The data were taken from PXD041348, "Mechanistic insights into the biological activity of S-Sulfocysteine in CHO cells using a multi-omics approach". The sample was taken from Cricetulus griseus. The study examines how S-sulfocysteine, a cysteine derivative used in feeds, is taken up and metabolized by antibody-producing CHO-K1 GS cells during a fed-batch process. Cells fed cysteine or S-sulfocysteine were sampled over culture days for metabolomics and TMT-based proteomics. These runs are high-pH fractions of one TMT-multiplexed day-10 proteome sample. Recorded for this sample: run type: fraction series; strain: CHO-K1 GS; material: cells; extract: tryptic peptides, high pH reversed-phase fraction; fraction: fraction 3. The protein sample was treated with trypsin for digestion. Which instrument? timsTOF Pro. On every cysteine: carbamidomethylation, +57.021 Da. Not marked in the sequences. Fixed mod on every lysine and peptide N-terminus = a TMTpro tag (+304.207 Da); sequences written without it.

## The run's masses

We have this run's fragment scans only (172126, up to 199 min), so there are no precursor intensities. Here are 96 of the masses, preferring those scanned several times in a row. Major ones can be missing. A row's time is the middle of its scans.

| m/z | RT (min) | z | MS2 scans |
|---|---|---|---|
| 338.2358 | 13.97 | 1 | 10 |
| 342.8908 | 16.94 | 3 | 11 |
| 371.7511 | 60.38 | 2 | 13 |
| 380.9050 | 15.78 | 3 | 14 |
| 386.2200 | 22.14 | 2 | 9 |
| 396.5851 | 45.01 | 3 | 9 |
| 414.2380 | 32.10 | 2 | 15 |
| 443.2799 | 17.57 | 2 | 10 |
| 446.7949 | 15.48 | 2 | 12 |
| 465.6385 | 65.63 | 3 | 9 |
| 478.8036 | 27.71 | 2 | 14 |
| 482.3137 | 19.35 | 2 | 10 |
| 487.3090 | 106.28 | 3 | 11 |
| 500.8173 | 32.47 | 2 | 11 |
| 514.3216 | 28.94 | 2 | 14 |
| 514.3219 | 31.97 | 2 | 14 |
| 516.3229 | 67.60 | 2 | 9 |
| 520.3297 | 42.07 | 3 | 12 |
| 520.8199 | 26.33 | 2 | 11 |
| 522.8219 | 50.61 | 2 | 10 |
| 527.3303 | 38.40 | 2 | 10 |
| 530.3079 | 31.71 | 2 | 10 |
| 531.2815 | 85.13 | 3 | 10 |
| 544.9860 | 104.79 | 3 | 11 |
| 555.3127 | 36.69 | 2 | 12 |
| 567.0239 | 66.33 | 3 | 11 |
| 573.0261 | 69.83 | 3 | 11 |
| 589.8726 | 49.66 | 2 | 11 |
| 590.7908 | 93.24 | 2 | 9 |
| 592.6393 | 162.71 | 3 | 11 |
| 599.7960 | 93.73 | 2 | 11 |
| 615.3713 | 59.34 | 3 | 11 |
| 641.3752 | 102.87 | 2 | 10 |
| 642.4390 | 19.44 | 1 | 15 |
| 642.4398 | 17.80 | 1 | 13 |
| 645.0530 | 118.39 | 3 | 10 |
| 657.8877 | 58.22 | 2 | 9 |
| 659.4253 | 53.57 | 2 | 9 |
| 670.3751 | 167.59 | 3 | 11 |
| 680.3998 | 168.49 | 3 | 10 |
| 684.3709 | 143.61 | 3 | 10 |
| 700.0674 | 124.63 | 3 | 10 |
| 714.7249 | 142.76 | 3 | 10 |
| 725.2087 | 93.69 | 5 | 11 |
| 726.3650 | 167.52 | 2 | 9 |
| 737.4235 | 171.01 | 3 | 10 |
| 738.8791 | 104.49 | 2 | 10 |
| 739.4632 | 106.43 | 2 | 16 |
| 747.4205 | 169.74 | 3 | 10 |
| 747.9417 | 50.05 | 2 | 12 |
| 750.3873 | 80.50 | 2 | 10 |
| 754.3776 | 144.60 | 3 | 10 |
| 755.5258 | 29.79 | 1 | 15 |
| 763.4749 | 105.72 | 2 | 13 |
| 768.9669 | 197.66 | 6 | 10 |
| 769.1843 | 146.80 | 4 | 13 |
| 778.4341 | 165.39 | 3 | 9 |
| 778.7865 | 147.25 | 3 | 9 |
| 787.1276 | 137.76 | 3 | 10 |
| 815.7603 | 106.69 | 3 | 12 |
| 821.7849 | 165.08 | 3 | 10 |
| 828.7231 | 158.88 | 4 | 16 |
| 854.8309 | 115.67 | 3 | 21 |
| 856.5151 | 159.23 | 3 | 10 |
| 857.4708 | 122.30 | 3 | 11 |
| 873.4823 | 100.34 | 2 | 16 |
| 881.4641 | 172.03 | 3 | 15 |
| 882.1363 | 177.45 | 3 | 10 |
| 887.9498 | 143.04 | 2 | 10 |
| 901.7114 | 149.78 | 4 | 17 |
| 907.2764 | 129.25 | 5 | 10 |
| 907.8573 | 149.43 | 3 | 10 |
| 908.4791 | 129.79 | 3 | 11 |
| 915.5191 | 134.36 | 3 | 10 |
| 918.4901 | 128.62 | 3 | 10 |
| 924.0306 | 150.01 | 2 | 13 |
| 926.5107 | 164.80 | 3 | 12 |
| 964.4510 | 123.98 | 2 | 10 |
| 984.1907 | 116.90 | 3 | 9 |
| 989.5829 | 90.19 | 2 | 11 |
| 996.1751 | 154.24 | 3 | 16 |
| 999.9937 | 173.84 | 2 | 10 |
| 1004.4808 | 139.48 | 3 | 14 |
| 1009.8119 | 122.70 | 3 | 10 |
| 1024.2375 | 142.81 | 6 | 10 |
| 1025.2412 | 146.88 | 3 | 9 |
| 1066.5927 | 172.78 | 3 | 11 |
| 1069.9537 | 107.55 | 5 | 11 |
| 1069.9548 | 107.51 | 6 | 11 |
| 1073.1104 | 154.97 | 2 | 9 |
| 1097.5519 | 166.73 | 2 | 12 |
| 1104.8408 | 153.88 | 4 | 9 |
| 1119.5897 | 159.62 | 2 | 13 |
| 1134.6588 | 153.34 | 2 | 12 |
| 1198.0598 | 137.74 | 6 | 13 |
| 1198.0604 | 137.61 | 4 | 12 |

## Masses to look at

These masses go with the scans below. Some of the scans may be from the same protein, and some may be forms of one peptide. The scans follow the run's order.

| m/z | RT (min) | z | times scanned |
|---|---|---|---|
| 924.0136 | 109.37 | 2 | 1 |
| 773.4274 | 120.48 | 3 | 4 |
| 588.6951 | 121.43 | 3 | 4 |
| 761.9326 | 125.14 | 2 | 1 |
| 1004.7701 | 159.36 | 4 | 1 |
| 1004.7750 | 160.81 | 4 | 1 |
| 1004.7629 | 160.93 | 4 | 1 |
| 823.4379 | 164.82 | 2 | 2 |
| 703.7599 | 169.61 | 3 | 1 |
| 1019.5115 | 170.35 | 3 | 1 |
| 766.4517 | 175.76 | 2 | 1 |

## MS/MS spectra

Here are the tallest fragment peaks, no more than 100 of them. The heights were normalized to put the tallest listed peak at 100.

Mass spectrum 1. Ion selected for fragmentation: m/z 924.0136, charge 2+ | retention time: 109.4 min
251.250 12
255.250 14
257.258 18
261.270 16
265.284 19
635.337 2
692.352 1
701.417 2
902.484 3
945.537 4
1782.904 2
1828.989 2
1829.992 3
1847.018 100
Sequence: DSQGPLPFYSK
Est. probability: 90%
Lower-ranked matches: n/a
Protein: Glucagon receptor (H671_7g18347, A0A061HWS1)
Ions assigned: 635.337 -> b3; 692.352 -> b4; 701.417 -> y3; 902.484 -> b6; 945.537 -> y5; 1847.018 -> prec

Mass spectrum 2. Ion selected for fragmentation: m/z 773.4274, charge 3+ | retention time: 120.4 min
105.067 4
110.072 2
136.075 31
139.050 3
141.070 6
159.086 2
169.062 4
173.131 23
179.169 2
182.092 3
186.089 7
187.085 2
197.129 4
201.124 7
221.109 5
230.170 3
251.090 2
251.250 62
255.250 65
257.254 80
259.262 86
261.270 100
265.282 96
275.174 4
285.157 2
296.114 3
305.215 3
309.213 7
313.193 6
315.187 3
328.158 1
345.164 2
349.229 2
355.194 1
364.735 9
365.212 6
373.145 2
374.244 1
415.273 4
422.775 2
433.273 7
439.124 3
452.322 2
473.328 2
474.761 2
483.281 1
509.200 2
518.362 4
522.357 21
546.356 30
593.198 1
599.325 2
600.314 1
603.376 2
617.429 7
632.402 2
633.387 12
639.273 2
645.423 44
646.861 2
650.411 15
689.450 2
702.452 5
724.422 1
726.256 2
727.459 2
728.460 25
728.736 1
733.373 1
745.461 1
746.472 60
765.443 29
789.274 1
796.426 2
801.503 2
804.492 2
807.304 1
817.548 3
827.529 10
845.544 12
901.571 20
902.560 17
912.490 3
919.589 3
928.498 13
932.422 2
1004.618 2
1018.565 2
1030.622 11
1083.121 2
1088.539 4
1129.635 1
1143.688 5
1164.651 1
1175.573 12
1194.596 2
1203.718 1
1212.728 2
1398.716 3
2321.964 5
Sequence: GALVTVGQLSCYDQAK
Est. probability: 99%
Lower-ranked matches: n/a
Protein: Glucagon receptor (H671_7g18347, A0A061HWS1)
Ions assigned: 136.075 -> imm(Y); 285.157 -> int VGQ; 305.215 -> intact tag; 433.273 -> b2; 518.362 -> a3; 522.357 -> y2; 546.356 -> b3; 617.429 -> a4; 632.402 -> y3-H2O; 633.387 -> y3-NH3; 645.423 -> b4; 650.411 -> y3; 728.460 -> b5-H2O; 746.472 -> b5; 765.443 -> y4; 817.548 -> a6; 827.529 -> b6-H2O; 845.544 -> b6; 902.560 -> b7; 928.498 -> y5; 1030.622 -> b8; 1088.539 -> y6; 1143.688 -> b9; 1175.573 -> y7; 1212.728 -> b10-H2O; 1398.716 -> y9-H2O

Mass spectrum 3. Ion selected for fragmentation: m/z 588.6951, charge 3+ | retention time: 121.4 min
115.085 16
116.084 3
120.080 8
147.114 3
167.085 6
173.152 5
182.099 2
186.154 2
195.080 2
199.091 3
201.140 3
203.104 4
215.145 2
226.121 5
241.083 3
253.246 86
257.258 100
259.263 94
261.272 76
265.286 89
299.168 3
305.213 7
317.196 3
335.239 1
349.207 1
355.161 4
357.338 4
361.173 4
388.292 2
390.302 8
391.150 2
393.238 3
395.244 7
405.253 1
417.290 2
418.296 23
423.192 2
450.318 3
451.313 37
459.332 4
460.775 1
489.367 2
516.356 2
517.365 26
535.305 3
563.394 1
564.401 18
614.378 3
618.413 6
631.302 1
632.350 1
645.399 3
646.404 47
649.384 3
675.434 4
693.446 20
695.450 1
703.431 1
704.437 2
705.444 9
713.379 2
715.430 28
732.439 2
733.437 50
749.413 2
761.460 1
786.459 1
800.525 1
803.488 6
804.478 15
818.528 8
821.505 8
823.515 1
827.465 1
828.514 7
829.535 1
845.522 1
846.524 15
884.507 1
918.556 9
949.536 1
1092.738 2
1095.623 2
Sequence: LVESLPQEIK
Est. probability: 99%
Lower-ranked matches: n/a
Protein: Glucagon receptor (H671_7g18347, A0A061HWS1)
Ions assigned: 305.213 -> intact tag; 355.161 -> int PQE; 390.302 -> a1; 418.296 -> b1; 451.313 -> y1; 489.367 -> a2; 517.365 -> b2; 564.401 -> y2; 618.413 -> a3; 646.404 -> b3; 675.434 -> y3-H2O; 693.446 -> y3; 705.444 -> a4; 715.430 -> b4-H2O; 733.437 -> b4; 803.488 -> y4-H2O; 804.478 -> y4-NH3; 818.528 -> a5; 821.505 -> y4; 828.514 -> b5-H2O; 846.524 -> b5; 918.556 -> y5

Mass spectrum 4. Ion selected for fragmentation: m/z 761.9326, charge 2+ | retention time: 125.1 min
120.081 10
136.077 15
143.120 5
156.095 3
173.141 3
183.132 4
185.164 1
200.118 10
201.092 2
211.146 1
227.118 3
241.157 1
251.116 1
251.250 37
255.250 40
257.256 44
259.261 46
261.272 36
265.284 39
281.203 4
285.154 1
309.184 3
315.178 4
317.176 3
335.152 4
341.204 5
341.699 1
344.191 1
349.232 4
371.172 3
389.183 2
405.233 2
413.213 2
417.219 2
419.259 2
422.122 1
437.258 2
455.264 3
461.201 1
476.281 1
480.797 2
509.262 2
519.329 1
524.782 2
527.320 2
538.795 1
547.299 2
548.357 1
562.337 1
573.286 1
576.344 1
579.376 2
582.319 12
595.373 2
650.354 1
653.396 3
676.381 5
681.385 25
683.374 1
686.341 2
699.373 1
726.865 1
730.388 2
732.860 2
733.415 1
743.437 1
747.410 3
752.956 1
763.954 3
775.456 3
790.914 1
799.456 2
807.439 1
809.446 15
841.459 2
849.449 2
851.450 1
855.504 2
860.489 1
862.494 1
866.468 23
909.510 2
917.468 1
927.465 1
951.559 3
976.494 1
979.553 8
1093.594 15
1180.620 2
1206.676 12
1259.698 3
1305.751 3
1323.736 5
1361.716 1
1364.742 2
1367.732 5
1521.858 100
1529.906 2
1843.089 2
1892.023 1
Sequence: NYVQGINLVQA
Est. probability: 99%
Lower-ranked matches: n/a
Protein: Glucagon receptor (H671_7g18347, A0A061HWS1)
Ions assigned: 136.077 -> imm(Y); 285.154 -> int VQG; 413.213 -> int QGIN; 419.259 -> b1; 455.264 -> int NLVQ; 582.319 -> b2; 653.396 -> a3; 681.385 -> b3; 809.446 -> b4; 849.449 -> b5-NH3; 866.468 -> b5; 951.559 -> a6; 979.553 -> b6; 1093.594 -> b7; 1206.676 -> b8; 1305.751 -> b9

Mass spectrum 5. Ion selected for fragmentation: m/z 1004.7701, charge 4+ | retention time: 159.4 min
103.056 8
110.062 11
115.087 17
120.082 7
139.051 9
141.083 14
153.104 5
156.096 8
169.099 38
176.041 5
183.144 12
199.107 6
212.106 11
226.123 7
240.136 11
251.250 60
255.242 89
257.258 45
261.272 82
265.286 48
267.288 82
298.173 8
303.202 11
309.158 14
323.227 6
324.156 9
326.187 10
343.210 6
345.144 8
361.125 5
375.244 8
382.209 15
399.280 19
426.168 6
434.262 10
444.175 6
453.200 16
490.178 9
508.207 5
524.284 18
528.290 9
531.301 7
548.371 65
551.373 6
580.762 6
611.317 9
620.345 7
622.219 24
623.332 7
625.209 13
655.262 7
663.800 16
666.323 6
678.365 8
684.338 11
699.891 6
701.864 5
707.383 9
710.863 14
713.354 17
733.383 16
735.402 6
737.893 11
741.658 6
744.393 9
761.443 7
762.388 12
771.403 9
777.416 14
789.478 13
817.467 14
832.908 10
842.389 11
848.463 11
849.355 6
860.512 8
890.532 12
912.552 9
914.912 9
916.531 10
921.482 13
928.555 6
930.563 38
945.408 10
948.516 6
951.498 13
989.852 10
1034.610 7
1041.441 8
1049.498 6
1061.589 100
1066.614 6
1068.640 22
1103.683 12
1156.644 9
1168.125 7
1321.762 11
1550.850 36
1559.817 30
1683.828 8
Sequence: IQDVGLMPMGGMM[+15.9949]PGAVPAAAAAAPEVAEGEDIPK
Est. probability: 20%
Lower-ranked matches: IQDVGLMPMGGM[+15.9949]MPGAVPAAAAAAPEVAEGEDIPK [20%]; IQDVGLMPM[+15.9949]GGMMPGAVPAAAAAAPEVAEGEDIPK [20%]
Positional isomers that this scan does not fully resolve.
Protein: Glucagon receptor (H671_7g18347, A0A061HWS1), if the peptide is right
Ions assigned for the leading candidate: 548.371 -> y2; 735.402 -> y11-H2O(2+); 744.393 -> y11(2+); 771.403 -> y12-NH3(2+); 789.478 -> a5; 817.467 -> b5; 912.552 -> b6-H2O; 930.563 -> b6; 948.516 -> y17-H2O(2+); 1061.589 -> b7; 1168.125 -> y22(2+)

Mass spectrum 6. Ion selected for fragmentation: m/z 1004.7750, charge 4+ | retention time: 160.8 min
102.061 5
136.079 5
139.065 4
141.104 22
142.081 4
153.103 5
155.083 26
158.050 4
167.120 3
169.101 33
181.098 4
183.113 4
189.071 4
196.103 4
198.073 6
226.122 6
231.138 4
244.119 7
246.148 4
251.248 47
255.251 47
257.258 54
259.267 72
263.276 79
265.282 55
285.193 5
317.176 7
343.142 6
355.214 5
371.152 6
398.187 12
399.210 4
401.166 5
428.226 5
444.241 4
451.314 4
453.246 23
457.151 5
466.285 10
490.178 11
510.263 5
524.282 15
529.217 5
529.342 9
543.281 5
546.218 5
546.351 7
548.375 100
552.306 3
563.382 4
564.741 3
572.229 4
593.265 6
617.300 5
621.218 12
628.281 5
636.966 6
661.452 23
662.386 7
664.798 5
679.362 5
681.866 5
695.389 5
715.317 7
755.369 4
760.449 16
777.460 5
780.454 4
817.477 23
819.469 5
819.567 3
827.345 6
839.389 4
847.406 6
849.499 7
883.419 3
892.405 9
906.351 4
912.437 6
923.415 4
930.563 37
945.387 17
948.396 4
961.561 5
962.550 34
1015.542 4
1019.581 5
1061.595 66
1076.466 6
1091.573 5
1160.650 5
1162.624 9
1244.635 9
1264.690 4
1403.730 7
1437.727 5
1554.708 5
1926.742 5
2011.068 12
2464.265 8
Sequence: IQDVGLMPMGGMM[+15.9949]PGAVPAAAAAAPEVAEGEDIPK
Est. probability: 45%
Lower-ranked matches: IQDVGLMPMGGM[+15.9949]MPGAVPAAAAAAPEVAEGEDIPK [40%]; IQDVGLMPM[+15.9949]GGMMPGAVPAAAAAAPEVAEGEDIPK [5%]
Positional isomers that this scan does not fully resolve.
Protein: Glucagon receptor (H671_7g18347, A0A061HWS1)
Ions assigned for the leading candidate: 343.142 -> int PMGG; 451.314 -> y1; 453.246 -> int PAAAAA; 546.351 -> b2; 548.375 -> y2; 621.218 -> int PMGGMM[+15.9949]; 661.452 -> y3; 760.449 -> b4; 817.477 -> b5; 930.563 -> b6; 962.550 -> y6; 1061.595 -> b7; 1091.573 -> y7; 1162.624 -> y8; 1403.730 -> b11; 2011.068 -> y18; 2464.265 -> y23-H2O

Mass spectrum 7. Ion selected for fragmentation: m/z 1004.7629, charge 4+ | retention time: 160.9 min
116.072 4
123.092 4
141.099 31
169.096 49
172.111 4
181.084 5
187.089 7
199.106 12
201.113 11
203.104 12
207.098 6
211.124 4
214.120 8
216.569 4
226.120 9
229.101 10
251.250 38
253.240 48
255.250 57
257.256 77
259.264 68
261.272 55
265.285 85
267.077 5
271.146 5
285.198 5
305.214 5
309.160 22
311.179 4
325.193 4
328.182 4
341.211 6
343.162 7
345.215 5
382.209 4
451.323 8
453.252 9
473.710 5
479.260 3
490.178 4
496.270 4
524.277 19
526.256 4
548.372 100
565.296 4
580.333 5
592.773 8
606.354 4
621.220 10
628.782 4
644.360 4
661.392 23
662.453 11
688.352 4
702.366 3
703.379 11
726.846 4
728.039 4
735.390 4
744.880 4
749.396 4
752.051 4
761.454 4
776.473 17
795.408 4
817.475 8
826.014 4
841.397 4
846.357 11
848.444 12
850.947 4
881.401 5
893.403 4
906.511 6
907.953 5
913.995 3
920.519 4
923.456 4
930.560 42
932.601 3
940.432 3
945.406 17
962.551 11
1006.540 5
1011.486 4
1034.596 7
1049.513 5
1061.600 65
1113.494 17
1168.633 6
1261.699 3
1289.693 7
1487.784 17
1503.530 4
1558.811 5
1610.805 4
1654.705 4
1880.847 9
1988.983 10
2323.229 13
Sequence: IQDVGLMPMGGMM[+15.9949]PGAVPAAAAAAPEVAEGEDIPK
Est. probability: 45%
Lower-ranked matches: IQDVGLMPMGGM[+15.9949]MPGAVPAAAAAAPEVAEGEDIPK [45%]
Positional isomers that this scan does not fully resolve.
Protein: Glucagon receptor (H671_7g18347, A0A061HWS1)
Ions assigned for the leading candidate: 214.120 -> int AAA; 226.120 -> int PGA; 305.214 -> intact tag; 343.162 -> int QDV; 382.209 -> int PAAAA; 451.323 -> y1; 548.372 -> y2; 621.220 -> int PMGGMM[+15.9949]; 644.360 -> b3-NH3; 661.392 -> b3; 735.390 -> y11-H2O(2+); 776.473 -> y4; 817.475 -> b5; 850.947 -> y14(2+); 930.560 -> b6; 962.551 -> y6; 1061.600 -> b7; 1261.699 -> y9; 1289.693 -> b9; 1487.784 -> y11; 1558.811 -> y12; 1988.983 -> b17-NH3

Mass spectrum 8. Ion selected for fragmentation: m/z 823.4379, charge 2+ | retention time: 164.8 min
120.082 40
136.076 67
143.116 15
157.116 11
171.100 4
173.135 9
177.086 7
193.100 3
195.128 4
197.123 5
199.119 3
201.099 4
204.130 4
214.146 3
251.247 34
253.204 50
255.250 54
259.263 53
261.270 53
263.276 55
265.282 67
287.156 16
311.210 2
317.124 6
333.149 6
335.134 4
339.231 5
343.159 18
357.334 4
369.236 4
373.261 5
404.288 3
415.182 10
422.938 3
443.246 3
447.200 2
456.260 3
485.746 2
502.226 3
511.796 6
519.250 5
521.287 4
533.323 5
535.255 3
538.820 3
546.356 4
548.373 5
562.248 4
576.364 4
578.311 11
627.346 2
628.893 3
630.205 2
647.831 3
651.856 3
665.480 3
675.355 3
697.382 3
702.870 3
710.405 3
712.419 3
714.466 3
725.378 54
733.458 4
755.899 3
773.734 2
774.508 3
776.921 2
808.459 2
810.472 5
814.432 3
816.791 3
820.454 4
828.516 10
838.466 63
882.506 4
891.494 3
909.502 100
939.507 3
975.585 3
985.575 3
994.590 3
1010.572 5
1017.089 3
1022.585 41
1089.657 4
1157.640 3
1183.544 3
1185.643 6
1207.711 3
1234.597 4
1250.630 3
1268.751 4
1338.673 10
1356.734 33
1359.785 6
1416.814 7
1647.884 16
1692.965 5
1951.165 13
Sequence: TDGFLALYNGLSA
Est. probability: 99%
Lower-ranked matches: n/a
Protein: Glucagon receptor (H671_7g18347, A0A061HWS1)
Ions assigned: 120.082 -> imm(F); 136.076 -> imm(Y); 177.086 -> y2; 335.134 -> int YNG; 521.287 -> b2; 578.311 -> b3; 697.382 -> a4; 725.378 -> b4; 810.472 -> a5; 814.432 -> prec-H2O(2+); 820.454 -> b5-H2O; 838.466 -> b5; 891.494 -> b6-H2O; 909.502 -> b6; 994.590 -> a7; 1022.585 -> b7; 1185.643 -> b8; 1356.734 -> b10

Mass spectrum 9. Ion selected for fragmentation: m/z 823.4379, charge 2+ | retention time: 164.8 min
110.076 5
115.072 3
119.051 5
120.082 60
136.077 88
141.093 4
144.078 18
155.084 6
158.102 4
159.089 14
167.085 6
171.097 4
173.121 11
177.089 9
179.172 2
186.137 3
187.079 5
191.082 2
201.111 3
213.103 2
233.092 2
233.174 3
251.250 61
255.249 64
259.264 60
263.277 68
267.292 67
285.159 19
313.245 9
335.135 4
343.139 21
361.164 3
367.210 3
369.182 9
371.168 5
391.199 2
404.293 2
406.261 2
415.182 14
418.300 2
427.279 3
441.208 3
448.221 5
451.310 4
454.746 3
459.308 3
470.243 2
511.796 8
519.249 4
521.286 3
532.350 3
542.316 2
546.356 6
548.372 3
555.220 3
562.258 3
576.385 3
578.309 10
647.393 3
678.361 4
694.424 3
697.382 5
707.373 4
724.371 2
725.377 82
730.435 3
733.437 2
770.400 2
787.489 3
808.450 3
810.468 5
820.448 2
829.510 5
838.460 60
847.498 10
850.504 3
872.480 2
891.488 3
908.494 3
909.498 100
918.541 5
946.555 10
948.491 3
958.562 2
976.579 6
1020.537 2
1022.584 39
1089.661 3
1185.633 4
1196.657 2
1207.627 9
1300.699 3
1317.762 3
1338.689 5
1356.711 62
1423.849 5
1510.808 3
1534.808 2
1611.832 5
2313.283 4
Same precursor as scan 8 and at about the same time. The peaks in common include scan 8's b3, b4, b5, b6, b7, b8, b10 and y2.
Sequence: TDGFLALYNGLSA
Est. probability: 99%
Lower-ranked matches: n/a
Protein: Glucagon receptor (H671_7g18347, A0A061HWS1)
Ions assigned: 120.082 -> imm(F); 136.077 -> imm(Y); 177.089 -> y2; 335.135 -> int YNG; 391.199 -> int LYN; 406.261 -> b1; 448.221 -> int LYNG; 521.286 -> b2; 578.309 -> b3; 697.382 -> a4; 707.373 -> b4-H2O; 725.377 -> b4; 810.468 -> a5; 820.448 -> b5-H2O; 838.460 -> b5; 891.488 -> b6-H2O; 909.498 -> b6; 1022.584 -> b7; 1185.633 -> b8; 1338.689 -> b10-H2O; 1356.711 -> b10

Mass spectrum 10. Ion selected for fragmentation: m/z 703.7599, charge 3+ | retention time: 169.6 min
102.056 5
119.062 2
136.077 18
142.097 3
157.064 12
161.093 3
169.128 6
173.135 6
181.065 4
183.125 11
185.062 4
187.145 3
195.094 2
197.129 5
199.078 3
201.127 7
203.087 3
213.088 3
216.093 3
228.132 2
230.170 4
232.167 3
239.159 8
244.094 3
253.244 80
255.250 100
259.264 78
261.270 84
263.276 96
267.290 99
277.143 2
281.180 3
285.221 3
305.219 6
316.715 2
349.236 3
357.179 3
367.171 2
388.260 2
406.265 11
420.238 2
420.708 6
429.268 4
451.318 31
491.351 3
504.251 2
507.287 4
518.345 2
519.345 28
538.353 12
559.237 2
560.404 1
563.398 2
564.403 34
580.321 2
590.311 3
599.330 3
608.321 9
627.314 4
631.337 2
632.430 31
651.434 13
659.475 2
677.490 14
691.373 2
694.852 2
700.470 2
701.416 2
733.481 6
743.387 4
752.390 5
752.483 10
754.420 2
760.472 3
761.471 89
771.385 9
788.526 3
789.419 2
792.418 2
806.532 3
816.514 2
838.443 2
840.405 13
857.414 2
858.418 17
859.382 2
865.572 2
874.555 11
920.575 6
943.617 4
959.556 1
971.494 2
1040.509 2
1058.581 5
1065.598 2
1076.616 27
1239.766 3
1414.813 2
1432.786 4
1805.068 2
Sequence: TLLEISDLNELLK
Est. probability: 99%
Lower-ranked matches: n/a
Protein: Glucagon receptor (H671_7g18347, A0A061HWS1)
Ions assigned: 102.056 -> imm(E); 357.179 -> int LNE; 406.265 -> b1; 451.318 -> y1; 491.351 -> a2; 519.345 -> b2; 564.403 -> y2; 632.430 -> b3; 659.475 -> y3-H2O; 677.490 -> y3; 733.481 -> a4; 761.471 -> b4; 788.526 -> y4-H2O; 806.532 -> y4; 874.555 -> b5; 920.575 -> y5; 1076.616 -> b7; 1432.786 -> b10

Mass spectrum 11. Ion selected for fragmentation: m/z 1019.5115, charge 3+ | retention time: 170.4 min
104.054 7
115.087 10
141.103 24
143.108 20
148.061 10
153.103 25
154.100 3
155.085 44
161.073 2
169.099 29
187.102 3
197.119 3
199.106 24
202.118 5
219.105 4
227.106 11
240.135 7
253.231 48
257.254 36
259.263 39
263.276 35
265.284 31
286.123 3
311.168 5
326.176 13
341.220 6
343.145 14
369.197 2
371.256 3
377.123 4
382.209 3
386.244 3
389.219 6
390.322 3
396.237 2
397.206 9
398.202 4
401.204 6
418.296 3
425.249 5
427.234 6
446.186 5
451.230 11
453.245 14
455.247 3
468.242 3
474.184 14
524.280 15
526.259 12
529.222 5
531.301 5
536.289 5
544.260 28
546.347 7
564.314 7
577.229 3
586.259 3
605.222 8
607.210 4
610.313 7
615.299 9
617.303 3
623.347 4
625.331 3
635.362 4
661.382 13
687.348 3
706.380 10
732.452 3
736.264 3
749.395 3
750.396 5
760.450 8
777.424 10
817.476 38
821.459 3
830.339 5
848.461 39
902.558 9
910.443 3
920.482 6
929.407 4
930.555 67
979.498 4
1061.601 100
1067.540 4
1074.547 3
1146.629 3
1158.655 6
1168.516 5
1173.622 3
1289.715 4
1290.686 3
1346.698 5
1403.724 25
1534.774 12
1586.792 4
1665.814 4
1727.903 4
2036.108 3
Sequence: IQDVGLMPMGGMMPGAVPAAAAAAPEVAE
Est. probability: 99%
Lower-ranked matches: n/a
Protein: Glucagon receptor (H671_7g18347, A0A061HWS1)
Ions assigned: 104.054 -> imm(M); 148.061 -> y1; 240.135 -> int PAA; 286.123 -> int PMG; 343.145 -> int PMGG; 382.209 -> int PAAAA; 397.206 -> int APEV; 418.296 -> b1; 453.245 -> int PAAAAA; 474.184 -> int PMGGM; 526.259 -> y5-H2O; 544.260 -> y5; 546.347 -> b2; 605.222 -> int PMGGMM; 615.299 -> y6; 661.382 -> b3; 732.452 -> a4; 760.450 -> b4; 817.476 -> b5; 902.558 -> a6; 930.555 -> b6; 1061.601 -> b7; 1067.540 -> y12; 1158.655 -> b8; 1289.715 -> b9; 1346.698 -> b10; 1403.724 -> b11; 1534.774 -> b12; 1665.814 -> b13

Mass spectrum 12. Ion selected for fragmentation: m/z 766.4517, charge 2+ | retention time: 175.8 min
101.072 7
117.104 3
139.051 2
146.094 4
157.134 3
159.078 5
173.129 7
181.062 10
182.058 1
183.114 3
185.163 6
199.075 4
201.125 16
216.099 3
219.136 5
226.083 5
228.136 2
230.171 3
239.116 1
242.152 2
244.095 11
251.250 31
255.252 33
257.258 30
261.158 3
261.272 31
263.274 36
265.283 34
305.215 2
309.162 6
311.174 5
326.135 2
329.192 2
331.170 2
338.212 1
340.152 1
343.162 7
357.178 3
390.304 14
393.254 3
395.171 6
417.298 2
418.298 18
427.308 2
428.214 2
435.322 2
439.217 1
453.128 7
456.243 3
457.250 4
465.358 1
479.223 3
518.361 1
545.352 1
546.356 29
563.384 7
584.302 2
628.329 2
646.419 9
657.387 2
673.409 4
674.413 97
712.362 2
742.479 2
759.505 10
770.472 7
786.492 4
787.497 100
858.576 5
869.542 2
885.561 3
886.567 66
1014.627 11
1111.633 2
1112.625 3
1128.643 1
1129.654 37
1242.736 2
Sequence: IQQLVQDIASL
Est. probability: 99%
Lower-ranked matches: n/a
Protein: Glucagon receptor (H671_7g18347, A0A061HWS1)
Ions assigned: 101.072 -> imm(Q); 159.078 -> int AS; 201.125 -> y2-H2O; 219.136 -> y2; 228.136 -> int VQ; 242.152 -> int QL; 305.215 -> intact tag; 343.162 -> int VQD; 357.178 -> int QDI; 390.304 -> a1; 418.298 -> b1; 428.214 -> int QDIA; 456.243 -> int LVQD; 518.361 -> a2; 546.356 -> b2; 628.329 -> y6-H2O; 646.419 -> a3; 657.387 -> b3-NH3; 674.413 -> b3; 759.505 -> a4; 770.472 -> b4-NH3; 787.497 -> b4; 858.576 -> a5; 869.542 -> b5-NH3; 886.567 -> b5; 1014.627 -> b6; 1111.633 -> b7-H2O; 1112.625 -> b7-NH3; 1129.654 -> b7; 1242.736 -> b8

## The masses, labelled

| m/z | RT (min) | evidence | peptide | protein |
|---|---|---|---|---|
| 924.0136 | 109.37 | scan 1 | DSQGPLPFYSK | Glucagon receptor (A0A061HWS1) |
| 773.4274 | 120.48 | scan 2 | GALVTVGQLSCYDQAK | Glucagon receptor (A0A061HWS1) |
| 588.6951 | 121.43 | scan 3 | LVESLPQEIK | Glucagon receptor (A0A061HWS1) |
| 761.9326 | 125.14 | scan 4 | NYVQGINLVQA | Glucagon receptor (A0A061HWS1) |
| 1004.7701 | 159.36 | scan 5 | IQDVGLMPMGGMM[+15.9949]PGAVPAAAAAAPEVAEGEDIPK (only a guess) | Glucagon receptor (A0A061HWS1), if the peptide is right |
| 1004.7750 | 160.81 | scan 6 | IQDVGLMPMGGMM[+15.9949]PGAVPAAAAAAPEVAEGEDIPK (site uncertain) | Glucagon receptor (A0A061HWS1) |
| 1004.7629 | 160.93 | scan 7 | IQDVGLMPMGGMM[+15.9949]PGAVPAAAAAAPEVAEGEDIPK (site uncertain) | Glucagon receptor (A0A061HWS1) |
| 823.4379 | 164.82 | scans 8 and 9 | TDGFLALYNGLSA | Glucagon receptor (A0A061HWS1) |
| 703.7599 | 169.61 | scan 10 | TLLEISDLNELLK | Glucagon receptor (A0A061HWS1) |
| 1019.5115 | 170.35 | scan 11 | IQDVGLMPMGGMMPGAVPAAAAAAPEVAE | Glucagon receptor (A0A061HWS1) |
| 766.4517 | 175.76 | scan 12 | IQQLVQDIASL | Glucagon receptor (A0A061HWS1) |

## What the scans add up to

- Scans 1, 2, 3, 4, 6, 7, 8, 9, 10, 11 and 12: 9 peptides of Glucagon receptor (H671_7g18347, A0A061HWS1). These scans cover residues 43-66, 71-105, 133-143, 146-155, 212-224, 250-260 and 329-344 of its 983 residues. Scan 5 may belong here too.